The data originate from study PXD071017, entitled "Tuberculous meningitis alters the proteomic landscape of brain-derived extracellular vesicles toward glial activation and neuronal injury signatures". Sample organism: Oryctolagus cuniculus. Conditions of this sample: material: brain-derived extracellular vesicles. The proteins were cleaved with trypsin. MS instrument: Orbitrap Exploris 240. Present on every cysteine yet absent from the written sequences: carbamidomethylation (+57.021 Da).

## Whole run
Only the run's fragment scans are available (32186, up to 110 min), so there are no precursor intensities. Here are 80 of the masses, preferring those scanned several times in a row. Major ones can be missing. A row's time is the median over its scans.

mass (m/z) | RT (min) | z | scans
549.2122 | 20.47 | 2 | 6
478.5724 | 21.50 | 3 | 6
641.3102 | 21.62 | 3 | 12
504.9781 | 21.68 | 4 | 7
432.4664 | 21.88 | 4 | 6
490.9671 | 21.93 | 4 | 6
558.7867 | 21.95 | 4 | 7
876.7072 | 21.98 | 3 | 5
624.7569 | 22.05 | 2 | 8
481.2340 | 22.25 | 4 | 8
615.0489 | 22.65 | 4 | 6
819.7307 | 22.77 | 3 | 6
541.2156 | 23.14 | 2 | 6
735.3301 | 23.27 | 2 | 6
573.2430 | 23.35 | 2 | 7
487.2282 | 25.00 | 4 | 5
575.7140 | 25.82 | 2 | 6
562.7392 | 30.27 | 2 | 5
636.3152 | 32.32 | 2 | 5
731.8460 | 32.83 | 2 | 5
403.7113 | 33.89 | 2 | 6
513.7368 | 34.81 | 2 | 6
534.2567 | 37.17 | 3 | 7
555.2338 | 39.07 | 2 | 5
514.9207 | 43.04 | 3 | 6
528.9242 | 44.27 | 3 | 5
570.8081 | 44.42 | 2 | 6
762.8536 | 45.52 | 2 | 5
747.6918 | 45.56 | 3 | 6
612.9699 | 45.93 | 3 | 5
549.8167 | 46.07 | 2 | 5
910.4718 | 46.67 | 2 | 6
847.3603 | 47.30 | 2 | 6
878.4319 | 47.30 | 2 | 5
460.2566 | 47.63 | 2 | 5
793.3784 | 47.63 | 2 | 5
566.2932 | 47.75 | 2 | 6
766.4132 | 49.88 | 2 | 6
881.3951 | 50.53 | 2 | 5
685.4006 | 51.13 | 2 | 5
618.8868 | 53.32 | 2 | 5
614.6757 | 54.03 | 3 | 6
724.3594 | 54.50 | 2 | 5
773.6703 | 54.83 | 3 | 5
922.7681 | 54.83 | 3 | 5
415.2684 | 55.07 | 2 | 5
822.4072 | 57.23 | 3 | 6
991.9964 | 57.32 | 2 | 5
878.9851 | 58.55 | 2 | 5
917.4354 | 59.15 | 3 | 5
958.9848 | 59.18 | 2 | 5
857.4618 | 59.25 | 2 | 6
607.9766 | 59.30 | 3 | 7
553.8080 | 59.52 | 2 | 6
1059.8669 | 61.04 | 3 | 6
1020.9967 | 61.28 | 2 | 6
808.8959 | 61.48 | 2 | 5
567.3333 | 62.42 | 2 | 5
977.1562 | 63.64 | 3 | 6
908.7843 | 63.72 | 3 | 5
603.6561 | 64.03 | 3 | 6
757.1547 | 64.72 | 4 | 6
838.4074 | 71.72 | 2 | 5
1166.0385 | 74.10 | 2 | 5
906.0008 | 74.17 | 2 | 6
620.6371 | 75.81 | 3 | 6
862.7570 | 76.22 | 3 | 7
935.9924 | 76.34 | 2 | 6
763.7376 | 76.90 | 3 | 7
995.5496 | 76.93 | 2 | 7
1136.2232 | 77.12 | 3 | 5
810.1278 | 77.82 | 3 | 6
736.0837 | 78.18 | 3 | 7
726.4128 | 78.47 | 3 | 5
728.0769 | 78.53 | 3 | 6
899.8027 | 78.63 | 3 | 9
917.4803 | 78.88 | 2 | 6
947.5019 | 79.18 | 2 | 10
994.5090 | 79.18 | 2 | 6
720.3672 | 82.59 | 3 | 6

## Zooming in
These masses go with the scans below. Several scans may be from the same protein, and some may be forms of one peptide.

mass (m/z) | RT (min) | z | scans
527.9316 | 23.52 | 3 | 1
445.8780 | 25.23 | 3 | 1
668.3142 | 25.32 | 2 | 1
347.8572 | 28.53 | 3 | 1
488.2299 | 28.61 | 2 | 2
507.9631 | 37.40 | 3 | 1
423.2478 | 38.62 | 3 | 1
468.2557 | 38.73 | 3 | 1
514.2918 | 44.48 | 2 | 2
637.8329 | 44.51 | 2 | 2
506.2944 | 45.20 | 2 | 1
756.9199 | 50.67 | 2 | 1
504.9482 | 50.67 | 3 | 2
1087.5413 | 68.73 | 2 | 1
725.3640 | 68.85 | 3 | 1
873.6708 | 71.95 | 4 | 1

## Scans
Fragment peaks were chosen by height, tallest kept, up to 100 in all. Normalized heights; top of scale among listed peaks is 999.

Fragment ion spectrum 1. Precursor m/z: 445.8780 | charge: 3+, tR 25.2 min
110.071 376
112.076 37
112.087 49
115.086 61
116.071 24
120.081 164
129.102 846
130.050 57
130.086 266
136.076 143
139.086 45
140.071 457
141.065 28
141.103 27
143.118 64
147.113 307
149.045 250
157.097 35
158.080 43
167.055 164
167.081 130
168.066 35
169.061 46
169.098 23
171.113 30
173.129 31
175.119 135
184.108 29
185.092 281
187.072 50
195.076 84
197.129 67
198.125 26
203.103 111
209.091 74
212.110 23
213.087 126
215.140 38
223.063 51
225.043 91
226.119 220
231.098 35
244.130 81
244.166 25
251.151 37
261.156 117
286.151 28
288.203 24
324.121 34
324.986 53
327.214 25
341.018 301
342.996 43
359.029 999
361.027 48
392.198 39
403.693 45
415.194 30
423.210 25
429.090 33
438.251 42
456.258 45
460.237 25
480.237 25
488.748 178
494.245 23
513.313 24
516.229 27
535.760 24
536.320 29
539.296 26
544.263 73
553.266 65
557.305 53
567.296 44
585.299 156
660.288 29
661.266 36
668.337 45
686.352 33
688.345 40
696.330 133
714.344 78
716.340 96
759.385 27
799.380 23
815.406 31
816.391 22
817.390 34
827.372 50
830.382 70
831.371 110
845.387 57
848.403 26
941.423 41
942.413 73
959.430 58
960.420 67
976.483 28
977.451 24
What each peak is:
mz,ion
147.11,y1
261.16,y2
392.20,y3
403.69,y6++
460.24,y7++
976.48,y8
488.75,y8++
553.27,y9++
231.10,b2
686.35,b6
129.10,y1-H2O
130.09,y1-NH3
244.13,y2-NH3
480.24,y8-NH3++
544.26,y9-H2O++
213.09,b2-H2O
668.34,b6-H2O
203.10,a2
112.09,imm R-NH3
Putative peptide: ETEGLREEMNK
Certainty: confident
Could also be: none in contention
From: Apolipoprotein A-I (APOA1, P09809)

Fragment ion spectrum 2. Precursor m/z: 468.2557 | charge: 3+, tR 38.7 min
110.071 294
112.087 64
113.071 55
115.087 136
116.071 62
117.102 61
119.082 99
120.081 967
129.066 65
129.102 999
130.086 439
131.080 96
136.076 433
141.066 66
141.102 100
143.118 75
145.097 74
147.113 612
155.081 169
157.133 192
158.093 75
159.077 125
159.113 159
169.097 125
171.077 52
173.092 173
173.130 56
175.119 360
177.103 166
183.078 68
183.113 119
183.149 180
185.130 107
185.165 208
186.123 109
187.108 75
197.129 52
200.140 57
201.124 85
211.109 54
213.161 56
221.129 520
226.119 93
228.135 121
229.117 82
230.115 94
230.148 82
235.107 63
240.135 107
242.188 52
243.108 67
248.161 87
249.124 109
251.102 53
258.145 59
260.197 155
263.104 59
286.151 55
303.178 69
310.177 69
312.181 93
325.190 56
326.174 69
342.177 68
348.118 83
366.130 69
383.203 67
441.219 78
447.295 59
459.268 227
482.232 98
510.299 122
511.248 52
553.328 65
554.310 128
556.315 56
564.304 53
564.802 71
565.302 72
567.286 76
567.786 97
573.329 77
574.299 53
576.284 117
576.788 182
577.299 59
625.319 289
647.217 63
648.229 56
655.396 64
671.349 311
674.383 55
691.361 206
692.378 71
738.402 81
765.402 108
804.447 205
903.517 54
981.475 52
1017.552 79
What each peak is:
mz,ion
147.11,y1
447.30,y4
691.36,y6
804.45,y7
903.52,y8
1017.55,y9
159.08,b2
258.15,b3
129.10,y1-H2O
130.09,y1-NH3
564.30,y10-H2O++
564.80,y10-NH3++
141.07,b2-H2O
240.14,b3-H2O
482.23,b5-H2O
131.08,a2
230.15,a3
565.30,y10-NH3++ M+1
Putative peptide: ASVQNVLDEATKK
Certainty: confident
Could also be: none in contention
From: Apolipoprotein A-I (APOA1, P09809)

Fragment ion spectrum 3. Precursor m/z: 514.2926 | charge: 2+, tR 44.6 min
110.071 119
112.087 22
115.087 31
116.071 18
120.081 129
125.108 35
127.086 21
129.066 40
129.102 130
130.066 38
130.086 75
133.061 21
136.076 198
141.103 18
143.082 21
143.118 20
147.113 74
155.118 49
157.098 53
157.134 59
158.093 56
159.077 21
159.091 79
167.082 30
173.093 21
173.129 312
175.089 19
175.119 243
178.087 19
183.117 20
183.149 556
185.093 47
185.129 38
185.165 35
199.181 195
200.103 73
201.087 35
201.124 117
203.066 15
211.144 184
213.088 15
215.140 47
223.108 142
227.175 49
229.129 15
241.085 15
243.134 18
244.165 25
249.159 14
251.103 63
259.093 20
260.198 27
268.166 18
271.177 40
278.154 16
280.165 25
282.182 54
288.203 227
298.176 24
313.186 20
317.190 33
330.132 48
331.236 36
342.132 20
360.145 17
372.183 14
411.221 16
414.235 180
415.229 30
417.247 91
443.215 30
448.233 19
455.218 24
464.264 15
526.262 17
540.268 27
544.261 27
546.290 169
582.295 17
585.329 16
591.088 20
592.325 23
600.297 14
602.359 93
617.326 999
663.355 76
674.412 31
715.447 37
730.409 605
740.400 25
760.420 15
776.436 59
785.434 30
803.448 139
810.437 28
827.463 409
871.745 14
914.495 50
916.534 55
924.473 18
What each peak is:
mz,ion
175.12,y1
288.20,y2
417.25,y3
546.29,y4
617.33,y5
730.41,y6
827.46,y7
414.24,y7++
914.50,y8
201.12,b2
298.18,b3
158.09,y1-NH3
271.18,y2-NH3
600.30,y5-NH3
810.44,y7-NH3
280.17,b3-H2O
173.13,a2
157.10,internal SP-CO
157.13,internal LA-CO
167.08,internal SP-H2O
173.09,internal AE-CO
183.15,internal PL-CO
185.09,internal SP
185.13,internal LA
201.09,internal AE
211.14,internal PL
215.14,internal EL-CO
243.13,internal EL
259.09,internal EE
282.18,internal PLA
330.13,internal AEE
411.22,internal PLAE
443.22,internal LAEE
540.27,internal PLAEE
112.09,imm R-NH3
Putative peptide: LSPLAEELR
Certainty: confident
Could also be: none in contention
From: Apolipoprotein A-I (APOA1, P09809)

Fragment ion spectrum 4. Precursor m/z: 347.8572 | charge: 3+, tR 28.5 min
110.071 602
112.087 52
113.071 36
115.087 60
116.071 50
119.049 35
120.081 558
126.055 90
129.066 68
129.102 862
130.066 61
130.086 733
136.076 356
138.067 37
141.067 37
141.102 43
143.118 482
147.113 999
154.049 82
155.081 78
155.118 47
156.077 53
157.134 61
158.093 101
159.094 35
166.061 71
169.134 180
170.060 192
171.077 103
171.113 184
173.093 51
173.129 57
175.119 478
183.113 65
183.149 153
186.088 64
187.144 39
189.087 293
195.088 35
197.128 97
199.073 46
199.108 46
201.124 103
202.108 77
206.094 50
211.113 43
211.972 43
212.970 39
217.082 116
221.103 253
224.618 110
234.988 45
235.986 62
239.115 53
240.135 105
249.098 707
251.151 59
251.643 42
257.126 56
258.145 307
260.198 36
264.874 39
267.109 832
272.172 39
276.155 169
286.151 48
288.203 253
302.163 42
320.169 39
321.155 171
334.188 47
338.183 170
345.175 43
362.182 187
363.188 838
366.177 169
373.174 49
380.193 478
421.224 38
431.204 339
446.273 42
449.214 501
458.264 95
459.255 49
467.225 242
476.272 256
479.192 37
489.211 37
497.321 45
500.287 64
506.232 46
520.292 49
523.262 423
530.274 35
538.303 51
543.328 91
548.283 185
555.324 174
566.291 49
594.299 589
What each peak is:
mz,ion
147.11,y1
276.16,y2
363.19,y3
476.27,y4
267.11,b2
380.19,b3
467.23,b4
566.29,b5
129.10,y1-H2O
130.09,y1-NH3
258.15,y2-H2O
130.07,y2-NH3++
345.18,y3-H2O
173.09,y3-H2O++
458.26,y4-H2O
249.10,b2-H2O
362.18,b3-H2O
449.21,b4-H2O
548.28,b5-H2O
239.12,a2
538.30,a5
173.13,internal LS-CO
183.11,internal LS-H2O
189.09,internal SE-CO
199.07,internal SE-H2O
201.12,internal LS
217.08,internal SE
251.15,internal HL
320.17,internal HLS-H2O
338.18,internal HLS
110.07,imm H
Putative peptide: EHLSVLSEK
Certainty: confident
Could also be: none in contention
From: Apolipoprotein A-I (APOA1, P09809)

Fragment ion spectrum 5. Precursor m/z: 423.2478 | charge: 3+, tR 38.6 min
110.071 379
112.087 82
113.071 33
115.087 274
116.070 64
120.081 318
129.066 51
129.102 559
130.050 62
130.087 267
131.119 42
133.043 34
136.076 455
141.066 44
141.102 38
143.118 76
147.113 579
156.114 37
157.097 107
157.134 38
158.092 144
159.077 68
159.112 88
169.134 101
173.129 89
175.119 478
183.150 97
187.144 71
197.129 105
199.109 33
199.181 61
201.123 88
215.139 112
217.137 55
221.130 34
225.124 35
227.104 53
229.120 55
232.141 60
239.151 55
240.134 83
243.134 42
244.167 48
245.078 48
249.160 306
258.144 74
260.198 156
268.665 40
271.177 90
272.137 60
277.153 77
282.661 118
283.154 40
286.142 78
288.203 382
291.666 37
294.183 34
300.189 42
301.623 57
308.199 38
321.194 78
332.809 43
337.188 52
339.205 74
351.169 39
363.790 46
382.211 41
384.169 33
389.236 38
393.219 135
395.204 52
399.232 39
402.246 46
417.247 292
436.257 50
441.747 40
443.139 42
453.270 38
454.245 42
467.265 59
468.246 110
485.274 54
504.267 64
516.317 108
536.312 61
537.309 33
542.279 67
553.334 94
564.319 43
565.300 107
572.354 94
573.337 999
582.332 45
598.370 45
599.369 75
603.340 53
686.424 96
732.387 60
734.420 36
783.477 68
What each peak is:
mz,ion
175.12,y1
288.20,y2
417.25,y3
516.32,y4
573.34,y5
686.42,y6
783.48,y7
485.27,b4
582.33,b5
291.67,b5++
158.09,y1-NH3
271.18,y2-NH3
399.23,y3-H2O
239.15,b2-H2O
240.13,b2-NH3
120.08,b2-H2O++
339.21,b3-NH3
467.27,b4-H2O
468.25,b4-NH3
564.32,b5-H2O
565.30,b5-NH3
282.66,b5-H2O++
283.15,b5-NH3++
734.42,b7-H2O
286.14,internal GVE
112.09,imm R-NH3
Putative peptide: QKVEPLGVELR
Certainty: fairly confident
Could also be: none in contention
From: a variant or close relative of Apolipoprotein A-I (APOA1, P09809)

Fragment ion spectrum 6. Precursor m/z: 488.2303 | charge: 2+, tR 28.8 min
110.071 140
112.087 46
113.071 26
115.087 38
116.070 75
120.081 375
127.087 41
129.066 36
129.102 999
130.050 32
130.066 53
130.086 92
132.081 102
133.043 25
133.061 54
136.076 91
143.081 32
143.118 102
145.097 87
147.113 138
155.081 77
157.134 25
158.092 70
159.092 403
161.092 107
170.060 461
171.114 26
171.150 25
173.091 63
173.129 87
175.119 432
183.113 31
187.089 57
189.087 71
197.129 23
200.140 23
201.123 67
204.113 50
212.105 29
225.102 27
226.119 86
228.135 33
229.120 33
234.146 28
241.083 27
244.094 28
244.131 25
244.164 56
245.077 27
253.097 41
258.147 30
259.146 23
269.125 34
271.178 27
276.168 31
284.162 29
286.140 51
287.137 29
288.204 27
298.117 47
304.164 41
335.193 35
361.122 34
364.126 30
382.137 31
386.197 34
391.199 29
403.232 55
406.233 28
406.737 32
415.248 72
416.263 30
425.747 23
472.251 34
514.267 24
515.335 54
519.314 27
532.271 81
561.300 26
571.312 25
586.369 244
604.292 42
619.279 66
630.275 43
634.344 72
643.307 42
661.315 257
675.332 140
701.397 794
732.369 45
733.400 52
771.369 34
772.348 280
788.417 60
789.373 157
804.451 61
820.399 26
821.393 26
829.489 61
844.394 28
What each peak is:
mz,ion
175.12,y1
304.16,y2
403.23,y3
532.27,y4
661.32,y5
789.37,y6
158.09,y1-NH3
287.14,y2-NH3
514.27,y4-H2O
643.31,y5-H2O
771.37,y6-H2O
772.35,y6-NH3
298.12,b2-NH3
112.09,imm R-NH3
159.09,imm W
Putative peptide: WQEEVER
Certainty: confident
Could also be: none in contention
From: Apolipoprotein A-I (APOA1, P09809)
Probably co-isolated: ATAVDIATSK (2+, m/z 488.77): y1 147.11, b2 173.09, y2 234.15, b3 244.13, y3 335.19, y5 519.31, b6 571.31, y6 634.34, y8 804.45

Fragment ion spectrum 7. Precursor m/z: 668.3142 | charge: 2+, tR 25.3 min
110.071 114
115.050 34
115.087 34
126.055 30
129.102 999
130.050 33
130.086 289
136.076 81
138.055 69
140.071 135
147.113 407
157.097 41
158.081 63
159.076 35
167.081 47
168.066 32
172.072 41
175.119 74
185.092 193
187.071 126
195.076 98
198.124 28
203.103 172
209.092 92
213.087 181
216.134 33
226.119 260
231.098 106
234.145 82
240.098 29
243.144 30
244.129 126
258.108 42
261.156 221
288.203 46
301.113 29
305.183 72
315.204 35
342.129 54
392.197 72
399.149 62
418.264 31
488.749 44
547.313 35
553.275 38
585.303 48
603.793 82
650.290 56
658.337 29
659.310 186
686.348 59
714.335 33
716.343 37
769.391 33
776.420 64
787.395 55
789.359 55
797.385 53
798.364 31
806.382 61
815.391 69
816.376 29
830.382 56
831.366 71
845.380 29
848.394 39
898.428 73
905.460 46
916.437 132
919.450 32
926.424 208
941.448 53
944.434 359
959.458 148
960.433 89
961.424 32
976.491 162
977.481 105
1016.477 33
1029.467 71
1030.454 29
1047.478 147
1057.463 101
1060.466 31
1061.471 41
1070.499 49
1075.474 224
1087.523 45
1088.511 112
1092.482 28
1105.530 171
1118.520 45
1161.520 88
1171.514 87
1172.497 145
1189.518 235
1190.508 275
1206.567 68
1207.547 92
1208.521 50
Same neutral mass as scan 1, in a different charge state and at about the same time. The peaks in common include that scan's b2, b6, y1, y2, y3, y8, y8++ and y9++.
What each peak is:
mz,ion
147.11,y1
261.16,y2
392.20,y3
806.38,y6
976.49,y8
488.75,y8++
1105.53,y9
553.28,y9++
603.79,y10++
231.10,b2
686.35,b6
815.39,b7
944.43,b8
1075.47,b9
1189.52,b10
129.10,y1-H2O
130.09,y1-NH3
243.14,y2-H2O
244.13,y2-NH3
789.36,y6-NH3
959.46,y8-NH3
1087.52,y9-H2O
1088.51,y9-NH3
213.09,b2-H2O
342.13,b3-H2O
399.15,b4-H2O
797.39,b7-H2O
798.36,b7-NH3
926.42,b8-H2O
1057.46,b9-H2O
1171.51,b10-H2O
1172.50,b10-NH3
203.10,a2
787.40,a7
916.44,a8
1047.48,a9
1161.52,a10
659.31,prec-H2O++
159.08,internal EG-CO
187.07,internal EG
Putative peptide: ETEGLREEMNK
Certainty: confident
Could also be: none in contention
From: Apolipoprotein A-I (APOA1, P09809)

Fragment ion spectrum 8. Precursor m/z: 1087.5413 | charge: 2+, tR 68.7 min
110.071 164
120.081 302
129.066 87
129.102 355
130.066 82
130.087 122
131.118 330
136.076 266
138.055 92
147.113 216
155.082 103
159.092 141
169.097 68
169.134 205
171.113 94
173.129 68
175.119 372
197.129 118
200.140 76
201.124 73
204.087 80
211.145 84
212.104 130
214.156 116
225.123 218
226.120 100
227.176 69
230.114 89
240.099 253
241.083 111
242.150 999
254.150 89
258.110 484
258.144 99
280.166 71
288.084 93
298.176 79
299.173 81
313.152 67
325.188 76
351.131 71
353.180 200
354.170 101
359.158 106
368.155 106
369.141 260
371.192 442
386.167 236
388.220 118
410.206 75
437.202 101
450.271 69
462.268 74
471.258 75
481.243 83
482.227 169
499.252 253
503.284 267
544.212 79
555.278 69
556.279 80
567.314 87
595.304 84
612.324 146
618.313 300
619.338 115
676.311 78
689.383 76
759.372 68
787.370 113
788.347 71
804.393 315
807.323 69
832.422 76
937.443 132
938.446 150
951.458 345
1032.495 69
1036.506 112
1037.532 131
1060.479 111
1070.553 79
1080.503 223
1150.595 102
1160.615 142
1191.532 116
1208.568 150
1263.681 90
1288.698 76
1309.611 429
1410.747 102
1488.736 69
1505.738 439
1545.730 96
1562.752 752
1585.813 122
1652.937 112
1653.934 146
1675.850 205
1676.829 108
What each peak is:
mz,ion
147.11,y1
503.28,y4
618.31,y5
804.39,y6
951.46,y7
1080.50,y8
1208.57,y9
1309.61,y10
1505.74,y12
1562.75,y13
1675.85,y14
242.15,b2
371.19,b3
499.25,b4
129.10,y1-H2O
130.09,y1-NH3
258.14,y2-H2O
787.37,y6-NH3
1191.53,y9-NH3
1545.73,y13-NH3
225.12,b2-NH3
353.18,b3-H2O
354.17,b3-NH3
481.24,b4-H2O
482.23,b4-NH3
595.30,b5-NH3
214.16,a2
471.26,a4
155.08,internal GP
169.13,internal PV-CO
171.11,internal LG
173.13,internal VT-CO
197.13,internal PV
201.12,internal VT
212.10,internal TQ-H2O
230.11,internal TQ
240.10,internal QE-H2O
254.15,internal GPV
258.11,internal QE
280.17,internal PVT-H2O
298.18,internal PVT
299.17,internal QLG
359.16,internal TQE
368.16,internal QEQ-H2O
386.17,internal QEQ
555.28,internal PVTQE
120.08,imm F
159.09,imm W
Putative peptide: LQEQLGPVTQEFWDNLEK
Certainty: confident
Could also be: none in contention
From: Apolipoprotein A-I (APOA1, P09809)

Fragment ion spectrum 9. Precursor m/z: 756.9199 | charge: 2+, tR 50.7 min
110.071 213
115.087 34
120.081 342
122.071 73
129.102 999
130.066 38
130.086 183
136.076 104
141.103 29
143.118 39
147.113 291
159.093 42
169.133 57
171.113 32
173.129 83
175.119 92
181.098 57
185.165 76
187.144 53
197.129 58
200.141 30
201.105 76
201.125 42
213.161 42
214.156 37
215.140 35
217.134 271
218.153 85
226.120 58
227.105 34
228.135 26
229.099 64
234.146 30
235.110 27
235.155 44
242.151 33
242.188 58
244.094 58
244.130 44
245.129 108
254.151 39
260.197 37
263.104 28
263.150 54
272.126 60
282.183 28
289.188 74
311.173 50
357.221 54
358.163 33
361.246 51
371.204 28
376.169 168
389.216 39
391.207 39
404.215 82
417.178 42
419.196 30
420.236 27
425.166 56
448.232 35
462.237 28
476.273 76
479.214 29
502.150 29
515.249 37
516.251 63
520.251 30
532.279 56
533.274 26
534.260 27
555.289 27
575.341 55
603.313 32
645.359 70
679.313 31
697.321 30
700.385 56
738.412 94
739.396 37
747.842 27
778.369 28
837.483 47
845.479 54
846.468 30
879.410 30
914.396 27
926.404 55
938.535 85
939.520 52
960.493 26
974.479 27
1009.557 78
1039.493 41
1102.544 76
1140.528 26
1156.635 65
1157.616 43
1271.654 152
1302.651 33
What each peak is:
mz,ion
147.11,y1
260.20,y2
361.25,y3
476.27,y4
575.34,y5
738.41,y6
837.48,y7
938.54,y8
1009.56,y9
1156.64,y10
1271.65,y11
700.39,y12++
242.19,b2
129.10,y1-H2O
130.09,y1-NH3
462.24,internal KDFA
479.21,internal YVDT
120.08,imm F
136.08,imm Y
Putative peptide: IKDFATVYVDTIK
Certainty: confident
Could also be: none in contention
From: a variant or close relative of Apolipoprotein A-I (APOA1, P09809)

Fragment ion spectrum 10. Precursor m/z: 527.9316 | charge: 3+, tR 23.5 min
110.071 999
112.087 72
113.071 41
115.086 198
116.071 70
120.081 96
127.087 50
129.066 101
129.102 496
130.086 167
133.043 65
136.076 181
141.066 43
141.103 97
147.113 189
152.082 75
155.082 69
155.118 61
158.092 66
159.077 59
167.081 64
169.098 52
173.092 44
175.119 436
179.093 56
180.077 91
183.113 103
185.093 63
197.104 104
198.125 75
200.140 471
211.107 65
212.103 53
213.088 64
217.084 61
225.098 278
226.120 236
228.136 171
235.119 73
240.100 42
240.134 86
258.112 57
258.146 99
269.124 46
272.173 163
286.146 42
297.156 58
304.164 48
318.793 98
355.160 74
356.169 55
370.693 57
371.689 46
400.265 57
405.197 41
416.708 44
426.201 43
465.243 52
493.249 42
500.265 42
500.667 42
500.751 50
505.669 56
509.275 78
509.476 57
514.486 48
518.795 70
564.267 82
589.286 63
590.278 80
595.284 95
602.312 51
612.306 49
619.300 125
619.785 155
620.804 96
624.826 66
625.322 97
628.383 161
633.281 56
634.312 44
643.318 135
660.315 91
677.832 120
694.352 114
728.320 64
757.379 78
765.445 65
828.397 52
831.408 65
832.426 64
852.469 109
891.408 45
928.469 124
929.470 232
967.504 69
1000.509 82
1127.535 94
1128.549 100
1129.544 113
What each peak is:
mz,ion
175.12,y1
272.17,y2
400.27,y3
628.38,y5
765.45,y6
852.47,y7
967.50,y8
1127.54,y9
564.27,y9++
677.83,y11++
228.14,b2
158.09,y1-NH3
619.30,y10-H2O++
619.79,y10-NH3++
211.11,b2-NH3
200.14,a2
110.07,imm H
112.09,imm R-NH3
133.04,imm C(cam)
Putative peptide: NIVQCDSHVEKPR
Certainty: confident
Could also be: none in contention
From: NFX1-type zinc finger-containing protein 1 (ZNFX1, G1TUU3)
Probably co-isolated: HSPQEAPHVQYER (3+, m/z 526.59): b2 225.10, y2 304.16, y4 595.28, y5 694.35, y7 928.47, y9 1128.55

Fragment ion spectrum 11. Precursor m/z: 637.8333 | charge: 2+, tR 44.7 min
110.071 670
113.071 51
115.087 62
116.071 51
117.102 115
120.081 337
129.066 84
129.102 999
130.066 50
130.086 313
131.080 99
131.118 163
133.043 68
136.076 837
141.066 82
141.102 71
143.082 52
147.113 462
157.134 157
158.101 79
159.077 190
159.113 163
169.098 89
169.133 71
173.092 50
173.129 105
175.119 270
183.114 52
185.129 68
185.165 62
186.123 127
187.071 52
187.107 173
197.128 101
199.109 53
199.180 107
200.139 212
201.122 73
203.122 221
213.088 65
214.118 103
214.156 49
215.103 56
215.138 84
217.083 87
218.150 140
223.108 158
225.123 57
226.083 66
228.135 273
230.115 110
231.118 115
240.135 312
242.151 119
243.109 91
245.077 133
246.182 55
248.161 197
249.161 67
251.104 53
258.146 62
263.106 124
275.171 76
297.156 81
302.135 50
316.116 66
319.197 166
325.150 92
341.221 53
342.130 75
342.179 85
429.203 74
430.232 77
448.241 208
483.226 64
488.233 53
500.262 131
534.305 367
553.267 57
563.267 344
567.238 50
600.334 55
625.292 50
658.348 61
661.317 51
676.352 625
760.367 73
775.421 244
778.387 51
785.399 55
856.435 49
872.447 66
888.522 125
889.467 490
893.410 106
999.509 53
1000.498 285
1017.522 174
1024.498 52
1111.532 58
Relative to scan 2, this peptide measures about 128.09 Da lighter. Recurring here: that scan's b2, b3 and y1. Moved by the same mass: scan 2's y4 to 319.20 (y3 here), y6 to 563.27 (y5 here), y7 to 676.35 (y6 here), y8 to 775.42 (y7 here), y9 to 889.47 (y8 here).
What each peak is:
mz,ion
147.11,y1
248.16,y2
319.20,y3
448.24,y4
563.27,y5
676.35,y6
775.42,y7
889.47,y8
1017.52,y9
159.08,b2
258.15,b3
129.10,y1-H2O
130.09,y1-NH3
430.23,y4-H2O
658.35,y6-H2O
999.51,y9-H2O
1000.50,y9-NH3
500.26,y9-H2O++
141.07,b2-H2O
240.14,b3-H2O
483.23,b5-NH3
1111.53,b11-NH3
131.08,a2
302.14,internal EAT
316.12,internal DEA
342.18,internal VQN
Putative peptide: ASVQNVLDEATK
Certainty: confident
Could also be: none in contention
From: Apolipoprotein A-I (APOA1, P09809)

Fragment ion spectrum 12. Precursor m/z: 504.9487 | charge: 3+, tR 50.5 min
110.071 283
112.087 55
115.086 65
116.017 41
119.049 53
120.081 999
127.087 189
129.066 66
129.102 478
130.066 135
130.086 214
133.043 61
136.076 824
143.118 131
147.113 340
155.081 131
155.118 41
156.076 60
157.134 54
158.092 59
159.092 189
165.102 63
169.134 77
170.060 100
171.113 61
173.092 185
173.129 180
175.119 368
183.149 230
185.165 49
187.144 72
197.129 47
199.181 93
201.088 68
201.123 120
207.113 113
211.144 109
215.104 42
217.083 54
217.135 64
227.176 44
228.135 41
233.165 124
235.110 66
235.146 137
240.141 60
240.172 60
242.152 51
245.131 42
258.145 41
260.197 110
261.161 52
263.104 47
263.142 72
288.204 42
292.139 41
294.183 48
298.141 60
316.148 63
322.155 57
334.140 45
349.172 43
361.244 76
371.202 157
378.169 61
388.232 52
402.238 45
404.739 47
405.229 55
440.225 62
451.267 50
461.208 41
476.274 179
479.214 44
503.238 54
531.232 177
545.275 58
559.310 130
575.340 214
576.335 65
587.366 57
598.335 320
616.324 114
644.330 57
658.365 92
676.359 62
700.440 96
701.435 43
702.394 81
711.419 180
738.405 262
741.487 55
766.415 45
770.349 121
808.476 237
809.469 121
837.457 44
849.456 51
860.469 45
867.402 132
Same neutral mass as scan 9, in a different charge state and at about the same time. The peaks in common include scan 9's y1, y2, y3, y4, y5 and y6.
What each peak is:
mz,ion
147.11,y1
260.20,y2
361.24,y3
476.27,y4
575.34,y5
738.41,y6
676.36,b6
129.10,y1-H2O
130.09,y1-NH3
658.37,b6-H2O
298.14,internal VDT-H2O
316.15,internal VDT
334.14,internal DFA
479.21,internal YVDT
120.08,imm F
136.08,imm Y
Putative peptide: IKDFATVYVDTIK
Certainty: confident
Could also be: none in contention
From: a variant or close relative of Apolipoprotein A-I (APOA1, P09809)

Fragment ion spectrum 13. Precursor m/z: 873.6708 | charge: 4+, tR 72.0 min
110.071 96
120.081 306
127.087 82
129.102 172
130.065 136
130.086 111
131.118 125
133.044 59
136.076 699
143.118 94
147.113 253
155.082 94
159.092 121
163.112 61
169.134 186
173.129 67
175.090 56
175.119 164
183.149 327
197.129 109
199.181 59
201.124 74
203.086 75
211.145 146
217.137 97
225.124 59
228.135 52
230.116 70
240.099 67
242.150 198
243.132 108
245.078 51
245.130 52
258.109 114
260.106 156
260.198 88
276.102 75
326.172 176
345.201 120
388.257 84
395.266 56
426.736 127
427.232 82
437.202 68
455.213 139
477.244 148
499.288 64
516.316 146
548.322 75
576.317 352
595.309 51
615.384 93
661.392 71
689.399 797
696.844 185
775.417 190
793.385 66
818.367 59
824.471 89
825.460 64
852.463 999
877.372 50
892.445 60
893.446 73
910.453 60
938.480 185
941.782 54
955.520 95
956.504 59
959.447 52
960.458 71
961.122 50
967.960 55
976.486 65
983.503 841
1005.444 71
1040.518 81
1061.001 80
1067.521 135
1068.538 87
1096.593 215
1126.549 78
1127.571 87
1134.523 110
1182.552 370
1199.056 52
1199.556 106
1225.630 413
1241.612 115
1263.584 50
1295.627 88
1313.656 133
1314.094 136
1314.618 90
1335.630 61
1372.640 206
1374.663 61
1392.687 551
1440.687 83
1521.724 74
What each peak is:
mz,ion
147.11,y1
976.49,y8
326.17,y8+++
1335.63,y11
910.45,y15++
967.96,y16++
1061.00,y17++
1134.52,y18++
1199.06,y19++
1263.58,y20++
1314.09,y21++
941.78,y23+++
1440.69,y24++
242.15,b2
129.10,y1-H2O
130.09,y1-NH3
959.45,y8-NH3
225.12,b2-NH3
595.31,b5-NH3
120.08,imm F
159.09,imm W
1199.56,y19++ M+1
Putative peptide: LQEQLGPVTQ[Deamidated]EFWDNLEKETEGLREEMNK
Certainty: fairly confident
Could also be: none in contention
From: Apolipoprotein A-I (APOA1, P09809)

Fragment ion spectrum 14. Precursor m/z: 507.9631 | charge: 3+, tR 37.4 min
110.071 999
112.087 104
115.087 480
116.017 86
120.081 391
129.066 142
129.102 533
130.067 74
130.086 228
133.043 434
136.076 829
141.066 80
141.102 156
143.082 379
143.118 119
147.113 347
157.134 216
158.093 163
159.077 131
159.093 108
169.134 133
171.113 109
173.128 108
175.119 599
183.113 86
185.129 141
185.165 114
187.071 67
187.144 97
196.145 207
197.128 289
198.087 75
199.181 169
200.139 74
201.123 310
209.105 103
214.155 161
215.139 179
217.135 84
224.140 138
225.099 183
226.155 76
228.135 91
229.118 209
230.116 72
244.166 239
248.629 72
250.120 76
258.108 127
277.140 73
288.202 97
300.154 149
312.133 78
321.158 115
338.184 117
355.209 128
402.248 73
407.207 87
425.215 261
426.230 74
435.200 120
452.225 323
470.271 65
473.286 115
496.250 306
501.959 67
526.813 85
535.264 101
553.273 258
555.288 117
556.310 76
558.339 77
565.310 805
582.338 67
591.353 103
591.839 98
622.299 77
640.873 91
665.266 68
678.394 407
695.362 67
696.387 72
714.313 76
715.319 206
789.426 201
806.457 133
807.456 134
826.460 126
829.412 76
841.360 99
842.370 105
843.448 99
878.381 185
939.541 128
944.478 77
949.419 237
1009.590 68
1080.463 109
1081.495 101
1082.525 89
What each peak is:
mz,ion
147.11,y1
244.17,y2
556.31,y5
826.46,y7
939.54,y8
470.27,y8++
526.81,y9++
640.87,y11++
129.10,y1-H2O
130.09,y1-NH3
226.16,y2-H2O
582.34,y10-H2O++
224.14,b2-H2O
214.16,a2
501.96,prec-H2O+++
112.09,imm R-NH3
Putative peptide: QLVEIINRPNTPK
Certainty: fairly confident
Could also be: none in contention
From: a variant or close relative of Transportin 2 (TNPO2, G1SUT0)
Probably co-isolated: HSSLAGCQIINYR (3+, m/z 506.92): y1 175.12, b2 225.10, b3 312.13, y2 338.18, b4 425.22, y3 452.23, b5 496.25, b6 553.27, y4 565.31, y5 678.39, y6 806.46, b8 841.36

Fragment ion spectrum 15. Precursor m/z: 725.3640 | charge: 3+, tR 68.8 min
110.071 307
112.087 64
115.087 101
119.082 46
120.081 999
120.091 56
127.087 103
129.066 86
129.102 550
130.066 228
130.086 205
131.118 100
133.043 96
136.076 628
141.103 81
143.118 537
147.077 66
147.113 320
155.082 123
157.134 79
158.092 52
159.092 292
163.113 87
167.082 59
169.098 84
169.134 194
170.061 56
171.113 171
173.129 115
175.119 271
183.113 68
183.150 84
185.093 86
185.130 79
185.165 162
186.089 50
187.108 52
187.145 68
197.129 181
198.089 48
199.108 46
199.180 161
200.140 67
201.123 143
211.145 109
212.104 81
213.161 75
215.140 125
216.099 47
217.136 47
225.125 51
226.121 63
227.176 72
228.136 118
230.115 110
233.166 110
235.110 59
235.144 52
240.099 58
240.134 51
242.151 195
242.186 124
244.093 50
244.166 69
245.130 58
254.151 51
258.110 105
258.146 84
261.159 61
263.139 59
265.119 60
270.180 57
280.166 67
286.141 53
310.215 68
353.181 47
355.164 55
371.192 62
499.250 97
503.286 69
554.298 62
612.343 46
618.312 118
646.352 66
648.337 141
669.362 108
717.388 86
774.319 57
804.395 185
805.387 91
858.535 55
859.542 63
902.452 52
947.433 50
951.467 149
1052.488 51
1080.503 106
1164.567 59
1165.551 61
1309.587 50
The same neutral mass as scan 8, in a different charge state and at about the same time. Recurring here: that scan's b3, b4, y1, y4, y5, y6, y7 and y8.
What each peak is:
mz,ion
147.11,y1
503.29,y4
618.31,y5
804.40,y6
951.47,y7
1080.50,y8
902.45,y15++
242.15,b2
371.19,b3
499.25,b4
612.34,b5
669.36,b6
129.10,y1-H2O
130.09,y1-NH3
258.15,y2-H2O
130.07,y2-NH3++
225.13,b2-NH3
353.18,b3-H2O
254.15,internal GPV
120.08,imm F
159.09,imm W
Putative peptide: LQEQLGPVTQEFWDNLEK
Certainty: confident
Could also be: none in contention
From: Apolipoprotein A-I (APOA1, P09809)

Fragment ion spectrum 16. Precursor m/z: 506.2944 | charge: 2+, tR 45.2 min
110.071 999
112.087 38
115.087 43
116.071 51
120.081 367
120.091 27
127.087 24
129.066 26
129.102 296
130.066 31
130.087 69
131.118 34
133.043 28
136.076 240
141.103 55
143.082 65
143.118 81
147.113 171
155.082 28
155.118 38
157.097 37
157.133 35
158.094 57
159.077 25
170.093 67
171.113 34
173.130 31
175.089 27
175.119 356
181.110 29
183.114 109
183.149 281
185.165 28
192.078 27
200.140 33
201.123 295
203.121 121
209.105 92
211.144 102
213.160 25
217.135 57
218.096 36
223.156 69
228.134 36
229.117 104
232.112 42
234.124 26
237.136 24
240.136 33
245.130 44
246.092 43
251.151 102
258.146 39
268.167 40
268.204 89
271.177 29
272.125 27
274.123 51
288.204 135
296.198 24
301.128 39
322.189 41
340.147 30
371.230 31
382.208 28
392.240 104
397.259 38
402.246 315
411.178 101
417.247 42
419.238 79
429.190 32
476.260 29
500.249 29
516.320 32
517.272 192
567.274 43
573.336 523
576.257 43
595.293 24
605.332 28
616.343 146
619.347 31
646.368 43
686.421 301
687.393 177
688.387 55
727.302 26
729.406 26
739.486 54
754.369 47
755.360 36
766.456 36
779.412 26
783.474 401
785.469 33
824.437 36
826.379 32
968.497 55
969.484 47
Compared with scan 5, the neutral mass is about 256.15 Da lighter. Recurring here: that scan's y1, y2, y3, y4, y5, y6 and y7.
What each peak is:
mz,ion
175.12,y1
288.20,y2
417.25,y3
516.32,y4
573.34,y5
686.42,y6
783.47,y7
392.24,y7++
229.12,b2
158.09,y1-NH3
271.18,y2-NH3
201.12,a2
268.17,internal PLG
112.09,imm R-NH3
Putative peptide: VEPLGVELR
Certainty: confident
Could also be: none in contention
From: a variant or close relative of Apolipoprotein A-I (APOA1, P09809)

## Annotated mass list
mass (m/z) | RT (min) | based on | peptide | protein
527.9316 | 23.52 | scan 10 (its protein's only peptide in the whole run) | NIVQCDSHVEKPR | ZNFX1 (rests on one peptide)
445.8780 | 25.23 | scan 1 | ETEGLREEMNK | APOA1
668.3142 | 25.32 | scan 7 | ETEGLREEMNK | APOA1
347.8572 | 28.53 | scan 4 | EHLSVLSEK | APOA1
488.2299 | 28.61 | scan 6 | WQEEVER | APOA1
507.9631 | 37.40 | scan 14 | QLVEIINRPNTPK | a variant or close relative of TNPO2
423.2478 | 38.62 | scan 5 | QKVEPLGVELR | a variant or close relative of APOA1
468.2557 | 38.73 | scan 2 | ASVQNVLDEATKK | APOA1
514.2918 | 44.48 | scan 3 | LSPLAEELR | APOA1
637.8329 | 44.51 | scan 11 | ASVQNVLDEATK | APOA1
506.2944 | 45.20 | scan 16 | VEPLGVELR | a variant or close relative of APOA1
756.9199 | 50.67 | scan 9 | IKDFATVYVDTIK | a variant or close relative of APOA1
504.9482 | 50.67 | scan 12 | IKDFATVYVDTIK | a variant or close relative of APOA1
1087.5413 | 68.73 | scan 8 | LQEQLGPVTQEFWDNLEK | APOA1
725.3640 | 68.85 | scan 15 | LQEQLGPVTQEFWDNLEK | APOA1
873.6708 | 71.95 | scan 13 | LQEQLGPVTQ[Deamidated]EFWDNLEKETEGLREEMNK | APOA1

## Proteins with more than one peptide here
- Scans 1, 2, 3, 4, 5, 6, 7, 8, 9, 11, 12, 13, 15 and 16: 11 peptides of Apolipoprotein A-I (APOA1, P09809) or of its close relatives.